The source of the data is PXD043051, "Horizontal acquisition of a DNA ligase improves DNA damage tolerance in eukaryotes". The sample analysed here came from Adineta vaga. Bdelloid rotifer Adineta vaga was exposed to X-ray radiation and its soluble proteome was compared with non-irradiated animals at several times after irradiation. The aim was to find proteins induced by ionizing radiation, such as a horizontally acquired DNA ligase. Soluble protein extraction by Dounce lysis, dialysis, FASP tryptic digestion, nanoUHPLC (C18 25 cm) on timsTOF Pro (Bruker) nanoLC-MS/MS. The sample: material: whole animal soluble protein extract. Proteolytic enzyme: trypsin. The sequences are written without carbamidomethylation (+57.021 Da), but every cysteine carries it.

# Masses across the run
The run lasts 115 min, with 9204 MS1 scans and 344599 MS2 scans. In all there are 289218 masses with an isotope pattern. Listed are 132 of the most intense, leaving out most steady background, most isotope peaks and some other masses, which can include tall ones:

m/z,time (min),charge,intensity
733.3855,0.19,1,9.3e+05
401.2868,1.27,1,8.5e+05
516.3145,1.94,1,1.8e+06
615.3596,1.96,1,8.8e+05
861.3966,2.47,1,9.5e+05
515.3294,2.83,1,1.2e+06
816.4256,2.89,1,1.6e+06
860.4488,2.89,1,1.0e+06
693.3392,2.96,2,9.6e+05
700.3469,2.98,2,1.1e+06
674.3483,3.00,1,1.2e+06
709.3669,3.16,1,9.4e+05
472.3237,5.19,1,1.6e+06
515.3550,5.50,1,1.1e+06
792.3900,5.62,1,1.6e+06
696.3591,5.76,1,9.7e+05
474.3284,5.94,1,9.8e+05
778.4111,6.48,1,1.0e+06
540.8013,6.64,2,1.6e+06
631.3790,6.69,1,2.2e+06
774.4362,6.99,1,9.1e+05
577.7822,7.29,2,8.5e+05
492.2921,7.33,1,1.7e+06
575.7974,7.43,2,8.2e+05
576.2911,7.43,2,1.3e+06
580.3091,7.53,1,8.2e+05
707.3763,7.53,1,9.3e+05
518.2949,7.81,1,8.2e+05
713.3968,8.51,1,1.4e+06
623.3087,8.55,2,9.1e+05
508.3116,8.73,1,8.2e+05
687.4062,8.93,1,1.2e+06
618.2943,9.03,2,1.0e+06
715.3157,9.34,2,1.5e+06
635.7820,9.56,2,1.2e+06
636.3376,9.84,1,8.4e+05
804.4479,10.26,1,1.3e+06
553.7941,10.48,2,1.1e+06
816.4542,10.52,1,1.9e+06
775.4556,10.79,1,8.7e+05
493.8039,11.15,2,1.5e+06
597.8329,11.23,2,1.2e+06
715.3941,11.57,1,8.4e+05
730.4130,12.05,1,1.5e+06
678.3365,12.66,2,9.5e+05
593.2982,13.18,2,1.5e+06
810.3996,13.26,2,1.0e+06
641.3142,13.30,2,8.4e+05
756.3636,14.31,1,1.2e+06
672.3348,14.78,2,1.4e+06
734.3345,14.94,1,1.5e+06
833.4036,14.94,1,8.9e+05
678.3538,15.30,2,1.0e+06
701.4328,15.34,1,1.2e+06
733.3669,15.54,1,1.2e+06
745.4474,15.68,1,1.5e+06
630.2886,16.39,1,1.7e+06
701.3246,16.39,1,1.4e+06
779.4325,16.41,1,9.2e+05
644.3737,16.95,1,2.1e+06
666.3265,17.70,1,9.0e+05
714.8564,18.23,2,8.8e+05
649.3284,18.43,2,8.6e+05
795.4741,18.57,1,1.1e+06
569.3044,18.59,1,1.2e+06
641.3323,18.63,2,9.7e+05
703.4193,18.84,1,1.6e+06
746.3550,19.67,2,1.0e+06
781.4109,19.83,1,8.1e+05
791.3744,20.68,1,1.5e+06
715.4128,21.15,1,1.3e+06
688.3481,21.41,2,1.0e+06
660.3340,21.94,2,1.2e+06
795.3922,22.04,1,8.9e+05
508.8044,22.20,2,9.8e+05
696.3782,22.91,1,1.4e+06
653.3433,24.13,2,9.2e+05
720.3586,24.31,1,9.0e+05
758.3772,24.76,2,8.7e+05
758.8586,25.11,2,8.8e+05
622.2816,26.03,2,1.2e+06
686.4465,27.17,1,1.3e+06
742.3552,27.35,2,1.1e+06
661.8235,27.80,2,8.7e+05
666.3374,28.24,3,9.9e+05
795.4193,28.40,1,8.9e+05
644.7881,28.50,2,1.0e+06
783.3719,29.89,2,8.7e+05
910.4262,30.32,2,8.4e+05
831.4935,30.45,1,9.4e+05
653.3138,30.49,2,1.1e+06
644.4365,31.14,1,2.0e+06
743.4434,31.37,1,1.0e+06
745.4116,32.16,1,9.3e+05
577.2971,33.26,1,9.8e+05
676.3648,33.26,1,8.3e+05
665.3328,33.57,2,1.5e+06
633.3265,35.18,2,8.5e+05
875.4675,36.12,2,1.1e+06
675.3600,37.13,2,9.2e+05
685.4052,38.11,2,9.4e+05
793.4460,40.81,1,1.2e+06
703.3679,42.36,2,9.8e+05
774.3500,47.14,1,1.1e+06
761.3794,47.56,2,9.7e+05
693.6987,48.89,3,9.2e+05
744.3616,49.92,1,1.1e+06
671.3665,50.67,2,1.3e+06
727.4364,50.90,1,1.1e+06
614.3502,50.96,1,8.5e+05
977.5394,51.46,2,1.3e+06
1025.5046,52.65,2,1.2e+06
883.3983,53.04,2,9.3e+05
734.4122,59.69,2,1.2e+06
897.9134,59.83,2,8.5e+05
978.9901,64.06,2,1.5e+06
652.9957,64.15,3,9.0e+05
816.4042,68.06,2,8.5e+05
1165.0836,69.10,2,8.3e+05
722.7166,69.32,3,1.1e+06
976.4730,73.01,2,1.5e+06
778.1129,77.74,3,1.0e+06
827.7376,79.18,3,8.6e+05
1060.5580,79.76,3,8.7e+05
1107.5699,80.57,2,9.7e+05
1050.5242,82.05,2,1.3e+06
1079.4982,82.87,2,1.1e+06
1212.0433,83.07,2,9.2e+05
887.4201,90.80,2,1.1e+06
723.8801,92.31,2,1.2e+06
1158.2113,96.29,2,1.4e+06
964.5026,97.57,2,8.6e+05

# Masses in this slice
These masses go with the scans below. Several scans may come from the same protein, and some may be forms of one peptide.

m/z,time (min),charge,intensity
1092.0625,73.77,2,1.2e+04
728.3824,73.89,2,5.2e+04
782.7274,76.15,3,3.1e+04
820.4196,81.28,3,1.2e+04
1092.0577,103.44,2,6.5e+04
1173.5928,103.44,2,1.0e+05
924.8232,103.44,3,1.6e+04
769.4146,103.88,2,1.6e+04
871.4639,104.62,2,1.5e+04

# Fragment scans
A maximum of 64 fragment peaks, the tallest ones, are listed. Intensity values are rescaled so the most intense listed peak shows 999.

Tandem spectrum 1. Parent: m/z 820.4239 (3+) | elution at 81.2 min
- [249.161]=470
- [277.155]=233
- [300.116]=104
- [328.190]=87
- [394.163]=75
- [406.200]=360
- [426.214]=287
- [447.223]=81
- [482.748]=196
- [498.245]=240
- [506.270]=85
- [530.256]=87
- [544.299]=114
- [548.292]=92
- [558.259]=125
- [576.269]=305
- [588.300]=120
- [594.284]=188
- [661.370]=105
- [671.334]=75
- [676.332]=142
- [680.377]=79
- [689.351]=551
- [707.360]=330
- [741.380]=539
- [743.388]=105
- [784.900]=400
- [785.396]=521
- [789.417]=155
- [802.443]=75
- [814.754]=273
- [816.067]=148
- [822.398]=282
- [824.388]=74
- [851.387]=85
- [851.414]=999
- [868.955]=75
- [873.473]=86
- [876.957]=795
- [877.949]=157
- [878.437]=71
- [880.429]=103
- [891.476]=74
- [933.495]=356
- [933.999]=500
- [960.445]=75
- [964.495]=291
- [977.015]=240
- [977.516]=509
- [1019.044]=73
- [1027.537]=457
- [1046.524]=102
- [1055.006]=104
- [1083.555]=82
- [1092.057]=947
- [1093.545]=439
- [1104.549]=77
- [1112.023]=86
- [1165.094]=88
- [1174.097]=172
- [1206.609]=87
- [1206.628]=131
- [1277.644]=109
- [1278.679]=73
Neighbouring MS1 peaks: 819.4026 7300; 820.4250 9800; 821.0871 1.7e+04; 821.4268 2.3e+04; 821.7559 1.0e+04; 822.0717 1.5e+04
Match: LYETSLLASGFALELPQQHADR - 99%
Source protein: Hsp82 (B3G3X7, Adineta vaga)
Peak assignments: 498.245: y4; 851.414: y7; 426.214: y7^2; 964.495: y8; 482.748: y8^2; 1093.545: y9; 1206.628: y10; 1277.644: y11; 741.380: y13^2; 784.900: y14^2; 876.957: y16^2; 933.495: y17^2; 977.015: y18^2; 1027.537: y19^2; 1092.057: y20^2; 277.155: b2; 406.200: b3; 594.284: b5; 707.360: b6; 891.476: b8; 1083.555: y20-NH3^2; 1165.094: y21-NH3^2; 576.269: b5-H2O; 689.351: b6-H2O; 802.443: b7-H2O; 873.473: b8-H2O; 249.161: a2; 814.754: parent-NH3^3; 394.163: int(YET); 785.396: y14^2+i; 933.999: y17^2+i; 977.516: y18^2+i

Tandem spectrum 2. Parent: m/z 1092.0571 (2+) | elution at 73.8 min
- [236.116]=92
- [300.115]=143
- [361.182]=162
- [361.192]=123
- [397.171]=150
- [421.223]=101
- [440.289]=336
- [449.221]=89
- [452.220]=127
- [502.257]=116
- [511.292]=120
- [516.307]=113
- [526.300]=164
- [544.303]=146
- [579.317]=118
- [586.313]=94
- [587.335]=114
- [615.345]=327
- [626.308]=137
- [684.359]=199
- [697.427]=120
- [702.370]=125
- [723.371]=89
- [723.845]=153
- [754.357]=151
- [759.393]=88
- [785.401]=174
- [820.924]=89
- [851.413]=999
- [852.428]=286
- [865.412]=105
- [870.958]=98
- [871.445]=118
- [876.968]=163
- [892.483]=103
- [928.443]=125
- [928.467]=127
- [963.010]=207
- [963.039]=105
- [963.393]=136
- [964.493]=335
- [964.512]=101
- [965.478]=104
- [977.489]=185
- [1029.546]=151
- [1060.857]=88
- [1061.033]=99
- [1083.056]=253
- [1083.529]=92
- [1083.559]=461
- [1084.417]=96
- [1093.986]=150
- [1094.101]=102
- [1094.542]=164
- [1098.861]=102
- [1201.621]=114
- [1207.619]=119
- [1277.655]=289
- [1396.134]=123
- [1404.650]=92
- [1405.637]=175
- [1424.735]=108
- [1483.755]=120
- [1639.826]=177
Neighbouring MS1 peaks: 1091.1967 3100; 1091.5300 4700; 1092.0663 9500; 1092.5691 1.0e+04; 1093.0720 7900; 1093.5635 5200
Against scan 1, the neutral mass is about 276.15 Da lighter. The peaks in common include that scan's y7, y8, y11 and y16^2.
Match: ETSLLASGFALELPQQHADR - 99%
Source protein: Hsp82 (B3G3X7, Adineta vaga)
Peak assignments: 361.182: y3; 626.308: y5; 754.357: y6; 851.413: y7; 964.493: y8; 1277.655: y11; 1424.735: y12; 1639.826: y15; 876.968: y16^2; 544.303: b5; 615.345: b6; 702.370: b7; 759.393: b8; 977.489: b10; 300.115: b3-H2O; 684.359: b7-H2O; 1201.621: b12-H2O; 516.307: a5; 1083.056: parent-H2O^2; 1083.559: parent-NH3^2

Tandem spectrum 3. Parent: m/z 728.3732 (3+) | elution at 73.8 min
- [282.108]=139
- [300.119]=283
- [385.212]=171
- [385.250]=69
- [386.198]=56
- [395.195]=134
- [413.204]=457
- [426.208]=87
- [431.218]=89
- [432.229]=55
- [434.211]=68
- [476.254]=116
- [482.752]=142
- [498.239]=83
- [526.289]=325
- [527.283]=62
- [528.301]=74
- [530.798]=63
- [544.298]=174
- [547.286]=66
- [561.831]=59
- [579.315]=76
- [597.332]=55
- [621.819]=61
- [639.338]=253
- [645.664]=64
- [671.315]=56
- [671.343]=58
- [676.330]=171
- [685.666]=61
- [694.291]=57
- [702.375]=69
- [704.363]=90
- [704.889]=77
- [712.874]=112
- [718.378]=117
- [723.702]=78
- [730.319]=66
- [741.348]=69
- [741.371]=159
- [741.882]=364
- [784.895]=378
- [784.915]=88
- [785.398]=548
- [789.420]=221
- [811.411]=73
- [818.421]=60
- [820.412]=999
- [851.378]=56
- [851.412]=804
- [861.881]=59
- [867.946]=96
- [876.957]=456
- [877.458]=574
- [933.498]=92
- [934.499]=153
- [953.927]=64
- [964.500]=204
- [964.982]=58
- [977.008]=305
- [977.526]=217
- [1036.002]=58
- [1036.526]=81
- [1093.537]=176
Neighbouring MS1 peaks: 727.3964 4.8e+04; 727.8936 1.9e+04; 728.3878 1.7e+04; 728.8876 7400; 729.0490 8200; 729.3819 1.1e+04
Same neutral mass as scan 2, at another charge and at about the same time. Recurring here: that scan's b5, b7, y7, y8 and y16^2.
Match: ETSLLASGFALELPQQHADR - 99%
Source protein: Hsp82 (B3G3X7, Adineta vaga)
Peak assignments: 498.239: y4; 851.412: y7; 426.208: y7^2; 964.500: y8; 482.752: y8^2; 1093.537: y9; 639.338: y11^2; 712.874: y12^2; 741.371: y13^2; 784.895: y14^2; 820.412: y15^2; 876.957: y16^2; 933.498: y17^2; 977.008: y18^2; 431.218: b4; 544.298: b5; 702.375: b7; 704.363: y12-NH3^2; 811.411: y15-H2O^2; 867.946: y16-H2O^2; 300.119: b3-H2O; 413.204: b4-H2O; 526.289: b5-H2O; 597.332: b6-H2O; 785.398: y14^2+i; 877.458: y16^2+i

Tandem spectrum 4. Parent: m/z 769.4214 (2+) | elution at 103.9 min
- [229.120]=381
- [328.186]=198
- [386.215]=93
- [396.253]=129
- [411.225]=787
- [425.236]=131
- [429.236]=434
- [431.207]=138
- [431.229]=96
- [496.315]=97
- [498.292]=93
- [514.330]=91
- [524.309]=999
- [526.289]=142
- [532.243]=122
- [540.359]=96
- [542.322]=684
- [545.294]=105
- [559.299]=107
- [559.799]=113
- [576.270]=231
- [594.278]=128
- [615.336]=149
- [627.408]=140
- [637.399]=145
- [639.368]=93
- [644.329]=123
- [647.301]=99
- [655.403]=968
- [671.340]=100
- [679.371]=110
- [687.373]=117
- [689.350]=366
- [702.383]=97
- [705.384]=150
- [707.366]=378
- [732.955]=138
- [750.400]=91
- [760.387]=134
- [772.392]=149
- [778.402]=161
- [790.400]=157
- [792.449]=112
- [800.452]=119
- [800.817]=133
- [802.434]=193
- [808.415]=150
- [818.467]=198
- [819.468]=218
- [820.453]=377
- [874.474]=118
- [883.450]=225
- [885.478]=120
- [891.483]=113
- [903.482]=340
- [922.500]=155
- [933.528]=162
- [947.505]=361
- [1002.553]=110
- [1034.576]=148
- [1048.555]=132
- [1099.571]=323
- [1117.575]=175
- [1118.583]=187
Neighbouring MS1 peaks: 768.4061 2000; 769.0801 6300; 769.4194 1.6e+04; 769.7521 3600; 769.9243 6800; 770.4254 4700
Match: DLVTLLYETSLLAS - 99%
Source protein: Hsp82 (B3G3X7, Adineta vaga)
Peak assignments: 883.450: y8; 229.120: b2; 328.186: b3; 429.236: b4; 542.322: b5; 655.403: b6; 818.467: b7; 947.505: b8; 1048.555: b9; 411.225: b4-H2O; 524.309: b5-H2O; 637.399: b6-H2O; 800.452: b7-H2O; 1117.575: b10-H2O; 627.408: a6; 1118.583: b10-H2O+i

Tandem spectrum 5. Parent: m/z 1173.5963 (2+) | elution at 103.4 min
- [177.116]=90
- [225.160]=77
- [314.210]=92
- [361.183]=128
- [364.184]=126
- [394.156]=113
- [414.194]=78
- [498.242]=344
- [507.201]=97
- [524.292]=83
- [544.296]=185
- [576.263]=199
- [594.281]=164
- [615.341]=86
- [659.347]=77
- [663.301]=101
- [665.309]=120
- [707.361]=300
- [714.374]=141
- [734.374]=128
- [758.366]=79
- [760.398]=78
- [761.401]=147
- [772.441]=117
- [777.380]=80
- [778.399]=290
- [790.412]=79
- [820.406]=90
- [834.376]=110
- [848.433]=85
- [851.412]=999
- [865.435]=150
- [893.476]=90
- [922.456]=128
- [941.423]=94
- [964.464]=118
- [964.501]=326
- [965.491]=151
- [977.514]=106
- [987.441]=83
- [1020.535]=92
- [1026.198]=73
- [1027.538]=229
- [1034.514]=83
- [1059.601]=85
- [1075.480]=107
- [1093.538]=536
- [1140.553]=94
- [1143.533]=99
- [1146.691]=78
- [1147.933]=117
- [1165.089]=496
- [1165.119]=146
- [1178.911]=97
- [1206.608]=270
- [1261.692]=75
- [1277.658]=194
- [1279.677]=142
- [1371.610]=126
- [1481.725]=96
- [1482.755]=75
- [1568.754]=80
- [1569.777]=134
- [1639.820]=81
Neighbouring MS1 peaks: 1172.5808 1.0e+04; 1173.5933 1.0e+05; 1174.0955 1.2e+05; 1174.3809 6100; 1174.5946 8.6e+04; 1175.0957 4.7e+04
Against scan 1, this peptide measures about 113.07 Da lighter. Shared peaks include that scan's y4, y7, y8, y9, y10, y11 and y19^2. Moved by the same mass, divided by the ion's charge: that scan's b6 to 594.281 (b5 here), b8 to 778.399 (b7 here), y16^2 to 820.406 (y15^2 here).
Match: YETSLLASGFALELPQQHADR - 99%
Source protein: Hsp82 (B3G3X7, Adineta vaga)
Peak assignments: 361.183: y3; 498.242: y4; 851.412: y7; 964.501: y8; 1093.538: y9; 1206.608: y10; 1277.658: y11; 1481.725: y13; 1568.754: y14; 1639.820: y15; 820.406: y15^2; 1027.538: y19^2; 394.156: b3; 594.281: b5; 707.361: b6; 778.399: b7; 865.435: b8; 922.456: b9; 1140.553: b11; 834.376: y7-NH3; 576.263: b5-H2O; 760.398: b7-H2O; 1165.089: parent-NH3^2; 314.210: int(SLL)

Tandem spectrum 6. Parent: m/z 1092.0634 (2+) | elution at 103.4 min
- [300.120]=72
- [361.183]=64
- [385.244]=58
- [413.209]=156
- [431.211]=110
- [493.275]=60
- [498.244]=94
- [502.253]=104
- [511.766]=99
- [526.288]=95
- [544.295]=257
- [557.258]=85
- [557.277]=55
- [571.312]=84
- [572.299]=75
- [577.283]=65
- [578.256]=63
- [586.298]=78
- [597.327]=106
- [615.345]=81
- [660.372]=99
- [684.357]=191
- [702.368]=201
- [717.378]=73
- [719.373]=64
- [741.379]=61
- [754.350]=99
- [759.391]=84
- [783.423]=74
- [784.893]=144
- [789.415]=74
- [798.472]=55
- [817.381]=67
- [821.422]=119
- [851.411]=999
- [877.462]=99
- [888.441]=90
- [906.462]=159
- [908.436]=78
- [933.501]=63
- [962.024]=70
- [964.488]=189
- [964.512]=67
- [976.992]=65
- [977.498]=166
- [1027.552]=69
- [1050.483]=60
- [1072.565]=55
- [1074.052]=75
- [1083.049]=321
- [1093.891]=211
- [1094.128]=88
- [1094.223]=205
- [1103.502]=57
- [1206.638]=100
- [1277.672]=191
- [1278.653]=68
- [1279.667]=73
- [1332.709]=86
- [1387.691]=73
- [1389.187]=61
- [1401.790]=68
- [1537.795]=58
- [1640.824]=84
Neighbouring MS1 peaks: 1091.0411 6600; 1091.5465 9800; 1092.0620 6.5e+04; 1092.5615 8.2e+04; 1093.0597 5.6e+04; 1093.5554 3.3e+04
Same precursor as scan 2, but 30 min later. Recurring here: that scan's b7, b8, b10, y3, y6, y7, y8 and y11.
Match: ETSLLASGFALELPQQHADR - 99%
Source protein: Hsp82 (B3G3X7, Adineta vaga)
Peak assignments: 361.183: y3; 498.244: y4; 754.350: y6; 851.411: y7; 964.488: y8; 1206.638: y10; 1277.672: y11; 741.379: y13^2; 784.893: y14^2; 933.501: y17^2; 1027.552: y19^2; 431.211: b4; 544.295: b5; 615.345: b6; 702.368: b7; 759.391: b8; 906.462: b9; 977.498: b10; 1332.709: b13; 300.120: b3-H2O; 413.209: b4-H2O; 526.288: b5-H2O; 597.327: b6-H2O; 684.357: b7-H2O; 888.441: b9-H2O; 1072.565: b11-H2O; 1083.049: parent-H2O^2; 385.244: int(SLLA)

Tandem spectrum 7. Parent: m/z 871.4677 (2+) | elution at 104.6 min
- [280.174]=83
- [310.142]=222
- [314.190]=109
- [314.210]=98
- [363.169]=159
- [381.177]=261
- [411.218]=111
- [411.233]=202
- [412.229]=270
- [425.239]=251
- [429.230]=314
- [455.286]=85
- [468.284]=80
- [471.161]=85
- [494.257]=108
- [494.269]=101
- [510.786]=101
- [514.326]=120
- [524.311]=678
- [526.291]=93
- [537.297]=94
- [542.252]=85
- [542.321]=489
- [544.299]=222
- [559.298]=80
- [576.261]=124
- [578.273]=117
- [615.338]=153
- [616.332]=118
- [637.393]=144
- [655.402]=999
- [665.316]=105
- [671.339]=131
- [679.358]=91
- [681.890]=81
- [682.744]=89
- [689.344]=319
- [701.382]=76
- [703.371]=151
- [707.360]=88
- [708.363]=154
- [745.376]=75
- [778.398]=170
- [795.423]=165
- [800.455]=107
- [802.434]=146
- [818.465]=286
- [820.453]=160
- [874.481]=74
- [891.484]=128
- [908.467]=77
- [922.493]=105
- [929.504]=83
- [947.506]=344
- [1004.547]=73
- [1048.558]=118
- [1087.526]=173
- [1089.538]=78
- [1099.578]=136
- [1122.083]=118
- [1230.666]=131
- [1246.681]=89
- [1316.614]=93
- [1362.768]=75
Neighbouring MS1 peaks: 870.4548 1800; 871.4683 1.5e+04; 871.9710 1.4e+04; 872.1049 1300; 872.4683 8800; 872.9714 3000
Relative to scan 4, the neutral mass is about 204.09 Da heavier. Shared peaks include scan 4's b4, b5, b6, b7, b8 and b9. Moved by the same mass: scan 4's y8 to 1087.526 (y10 here).
Match: DLVTLLYETSLLASGF - 99%
Source protein: Hsp82 (B3G3X7, Adineta vaga)
Peak assignments: 310.142: y3; 381.177: y4; 494.257: y5; 795.423: y8; 1087.526: y10; 429.230: b4; 542.321: b5; 655.402: b6; 818.465: b7; 947.506: b8; 1048.558: b9; 363.169: y4-H2O; 411.218: b4-H2O; 524.311: b5-H2O; 637.393: b6-H2O; 800.455: b7-H2O; 929.504: b8-H2O; 1230.666: b11-H2O; 514.326: a5; 314.210: int(LVT)

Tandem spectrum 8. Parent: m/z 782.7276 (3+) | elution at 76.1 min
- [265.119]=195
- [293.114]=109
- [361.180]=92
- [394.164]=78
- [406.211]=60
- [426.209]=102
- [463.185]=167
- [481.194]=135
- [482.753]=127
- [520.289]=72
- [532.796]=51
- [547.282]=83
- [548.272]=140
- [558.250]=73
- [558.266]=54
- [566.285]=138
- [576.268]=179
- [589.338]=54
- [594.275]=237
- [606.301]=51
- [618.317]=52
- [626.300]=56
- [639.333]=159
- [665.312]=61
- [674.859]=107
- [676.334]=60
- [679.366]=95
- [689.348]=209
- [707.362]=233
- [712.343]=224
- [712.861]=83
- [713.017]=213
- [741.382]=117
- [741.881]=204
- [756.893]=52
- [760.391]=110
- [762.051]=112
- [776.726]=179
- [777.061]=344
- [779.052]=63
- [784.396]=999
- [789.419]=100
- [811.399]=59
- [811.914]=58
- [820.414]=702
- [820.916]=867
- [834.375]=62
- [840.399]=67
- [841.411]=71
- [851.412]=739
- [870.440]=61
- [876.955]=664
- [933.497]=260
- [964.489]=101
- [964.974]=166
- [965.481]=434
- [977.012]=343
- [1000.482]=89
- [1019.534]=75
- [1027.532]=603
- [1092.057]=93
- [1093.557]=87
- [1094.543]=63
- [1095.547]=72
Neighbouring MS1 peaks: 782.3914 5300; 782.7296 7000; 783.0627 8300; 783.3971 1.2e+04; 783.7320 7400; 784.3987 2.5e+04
Same neutral mass as scan 5, at another charge, but 27 min earlier. Recurring here: scan 5's b3, b5, b6, y3, y7, y8, y15^2 and y19^2.
Match: YETSLLASGFALELPQQHADR - 99%
Source protein: Hsp82 (B3G3X7, Adineta vaga)
Peak assignments: 361.180: y3; 626.300: y5; 851.412: y7; 426.209: y7^2; 964.489: y8; 482.753: y8^2; 639.333: y11^2; 712.861: y12^2; 741.382: y13^2; 820.414: y15^2; 876.955: y16^2; 933.497: y17^2; 977.012: y18^2; 1027.532: y19^2; 1092.057: y20^2; 293.114: b2; 394.164: b3; 481.194: b4; 594.275: b5; 707.362: b6; 834.375: y7-NH3; 811.399: y15-H2O^2; 463.185: b4-H2O; 576.268: b5-H2O; 689.348: b6-H2O; 760.391: b7-H2O; 265.119: a2; 566.285: a5; 679.366: a6; 776.726: parent-H2O^3; 777.061: parent-NH3^3; 741.881: y13^2+i; 820.916: y15^2+i

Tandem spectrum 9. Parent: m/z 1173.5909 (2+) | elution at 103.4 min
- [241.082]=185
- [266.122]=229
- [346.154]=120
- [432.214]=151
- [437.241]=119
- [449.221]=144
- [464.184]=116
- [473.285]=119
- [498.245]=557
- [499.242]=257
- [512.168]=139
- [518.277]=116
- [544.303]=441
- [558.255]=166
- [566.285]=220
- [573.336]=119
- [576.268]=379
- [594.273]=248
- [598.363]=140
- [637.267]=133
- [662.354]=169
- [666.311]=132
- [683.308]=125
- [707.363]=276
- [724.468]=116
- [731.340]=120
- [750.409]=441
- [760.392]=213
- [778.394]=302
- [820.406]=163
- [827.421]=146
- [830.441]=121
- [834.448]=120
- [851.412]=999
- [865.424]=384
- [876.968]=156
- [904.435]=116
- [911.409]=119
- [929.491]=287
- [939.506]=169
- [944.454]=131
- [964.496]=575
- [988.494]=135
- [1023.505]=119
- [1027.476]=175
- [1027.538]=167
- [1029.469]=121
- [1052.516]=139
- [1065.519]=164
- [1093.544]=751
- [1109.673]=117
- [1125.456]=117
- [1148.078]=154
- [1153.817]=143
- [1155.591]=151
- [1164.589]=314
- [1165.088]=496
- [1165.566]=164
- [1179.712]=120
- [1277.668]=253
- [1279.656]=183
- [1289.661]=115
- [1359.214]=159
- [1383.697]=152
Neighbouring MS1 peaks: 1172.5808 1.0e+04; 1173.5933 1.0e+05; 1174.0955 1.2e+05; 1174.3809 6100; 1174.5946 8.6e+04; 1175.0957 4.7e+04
The same neutral mass as scan 8, at another charge, but 27 min later. Recurring here: scan 8's b5, b6, y7, y8, y15^2, y16^2 and y19^2.
Match: YETSLLASGFALELPQQHADR - 99%
Source protein: Hsp82 (B3G3X7, Adineta vaga)
Peak assignments: 498.245: y4; 851.412: y7; 964.496: y8; 1093.544: y9; 1277.668: y11; 820.406: y15^2; 876.968: y16^2; 1027.538: y19^2; 594.273: b5; 707.363: b6; 778.394: b7; 865.424: b8; 576.268: b5-H2O; 760.392: b7-H2O; 904.435: b9-H2O; 566.285: a5; 750.409: a7; 1164.589: parent-H2O^2; 1165.088: parent-NH3^2

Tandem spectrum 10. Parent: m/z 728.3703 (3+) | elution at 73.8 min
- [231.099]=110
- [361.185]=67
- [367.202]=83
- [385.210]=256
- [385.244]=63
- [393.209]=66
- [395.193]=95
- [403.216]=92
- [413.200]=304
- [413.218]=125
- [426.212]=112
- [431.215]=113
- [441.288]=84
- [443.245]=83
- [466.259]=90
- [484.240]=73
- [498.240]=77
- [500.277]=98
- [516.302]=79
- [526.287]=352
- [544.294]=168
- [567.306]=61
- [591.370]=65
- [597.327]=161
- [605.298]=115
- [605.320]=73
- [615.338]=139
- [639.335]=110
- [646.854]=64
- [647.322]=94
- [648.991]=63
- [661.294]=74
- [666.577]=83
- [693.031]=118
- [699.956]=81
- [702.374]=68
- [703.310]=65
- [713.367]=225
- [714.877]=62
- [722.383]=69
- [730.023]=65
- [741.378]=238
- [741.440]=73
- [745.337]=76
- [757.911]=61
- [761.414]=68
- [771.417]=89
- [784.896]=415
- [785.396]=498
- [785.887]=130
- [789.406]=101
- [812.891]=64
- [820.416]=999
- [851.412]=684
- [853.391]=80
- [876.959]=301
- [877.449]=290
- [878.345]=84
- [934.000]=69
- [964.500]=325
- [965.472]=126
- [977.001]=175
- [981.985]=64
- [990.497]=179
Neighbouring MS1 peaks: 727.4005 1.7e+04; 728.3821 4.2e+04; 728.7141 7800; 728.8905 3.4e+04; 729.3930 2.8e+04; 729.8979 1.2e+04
The same precursor as scan 3 and at about the same time. Shared peaks include that scan's y7^2, y8, y11^2, y13^2, y14^2, y15^2, y16^2 and y18^2.
Match: ETSLLASGFALELPQQHADR - 99%
Source protein: Hsp82 (B3G3X7, Adineta vaga)
Peak assignments: 361.185: y3; 498.240: y4; 851.412: y7; 426.212: y7^2; 964.500: y8; 639.335: y11^2; 741.378: y13^2; 784.896: y14^2; 820.416: y15^2; 876.959: y16^2; 977.001: y18^2; 231.099: b2; 431.215: b4; 544.294: b5; 615.338: b6; 702.374: b7; 413.200: b4-H2O; 526.287: b5-H2O; 597.327: b6-H2O; 516.302: a5; 722.383: parent-H2O^3; 385.244: int(SLLA); 785.396: y14^2+i

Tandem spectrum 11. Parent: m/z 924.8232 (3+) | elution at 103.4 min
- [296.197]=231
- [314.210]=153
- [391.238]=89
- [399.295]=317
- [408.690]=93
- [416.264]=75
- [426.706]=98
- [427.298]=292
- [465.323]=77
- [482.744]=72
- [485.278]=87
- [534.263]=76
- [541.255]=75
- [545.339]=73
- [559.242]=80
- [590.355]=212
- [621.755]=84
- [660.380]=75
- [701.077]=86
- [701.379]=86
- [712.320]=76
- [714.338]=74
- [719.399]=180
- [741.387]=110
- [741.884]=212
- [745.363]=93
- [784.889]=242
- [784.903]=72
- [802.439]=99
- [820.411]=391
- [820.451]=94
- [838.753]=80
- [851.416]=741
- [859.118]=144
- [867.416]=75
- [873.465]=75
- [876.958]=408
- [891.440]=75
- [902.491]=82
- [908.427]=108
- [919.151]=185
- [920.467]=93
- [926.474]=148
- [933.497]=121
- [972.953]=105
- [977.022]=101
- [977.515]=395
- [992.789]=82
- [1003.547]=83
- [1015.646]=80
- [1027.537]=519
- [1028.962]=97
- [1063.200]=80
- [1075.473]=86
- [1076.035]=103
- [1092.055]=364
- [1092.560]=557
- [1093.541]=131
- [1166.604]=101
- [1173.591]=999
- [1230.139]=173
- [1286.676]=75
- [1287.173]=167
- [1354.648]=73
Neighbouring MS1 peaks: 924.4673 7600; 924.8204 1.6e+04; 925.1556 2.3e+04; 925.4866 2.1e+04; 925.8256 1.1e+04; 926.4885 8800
Against scan 1, the neutral mass is about 313.20 Da heavier. The peaks in common include that scan's y9, y13^2, y14^2, y16^2, y17^2, y18^2, y19^2 and y20^2. Moved by the same mass: scan 1's b2 to 590.355 (b5 here), b3 to 719.399 (b6 here).
Match: VTLLYETSLLASGFALELPQQHADR - 99%
Source protein: Hsp82 (B3G3X7, Adineta vaga)
Peak assignments: 851.416: y7; 482.744: y8^2; 1093.541: y9; 741.387: y13^2; 784.889: y14^2; 820.411: y15^2; 876.958: y16^2; 933.497: y17^2; 977.022: y18^2; 1027.537: y19^2; 1092.055: y20^2; 1173.591: y21^2; 1230.139: y22^2; 1286.676: y23^2; 314.210: b3; 427.298: b4; 590.355: b5; 719.399: b6; 820.451: b7; 296.197: b3-H2O; 701.379: b6-H2O; 802.439: b7-H2O; 399.295: a4; 919.151: parent-NH3^3; 1092.560: y20^2+i; 1287.173: y23^2+i

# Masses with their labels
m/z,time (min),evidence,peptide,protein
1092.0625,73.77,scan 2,ETSLLASGFALELPQQHADR,Hsp82 (B3G3X7)
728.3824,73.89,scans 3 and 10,ETSLLASGFALELPQQHADR,Hsp82 (B3G3X7)
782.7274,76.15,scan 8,YETSLLASGFALELPQQHADR,Hsp82 (B3G3X7)
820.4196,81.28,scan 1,LYETSLLASGFALELPQQHADR,Hsp82 (B3G3X7)
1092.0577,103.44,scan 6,ETSLLASGFALELPQQHADR,Hsp82 (B3G3X7)
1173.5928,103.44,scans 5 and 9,YETSLLASGFALELPQQHADR,Hsp82 (B3G3X7)
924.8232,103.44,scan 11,VTLLYETSLLASGFALELPQQHADR,Hsp82 (B3G3X7)
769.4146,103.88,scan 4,DLVTLLYETSLLAS,Hsp82 (B3G3X7)
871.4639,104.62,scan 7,DLVTLLYETSLLASGF,Hsp82 (B3G3X7)

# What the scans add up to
- Scans 1, 2, 3, 4, 5, 6, 7, 8, 9, 10 and 11: 6 peptides of Hsp82 (B3G3X7, Adineta vaga). These scans cover residues 655-681 of its 734 residues.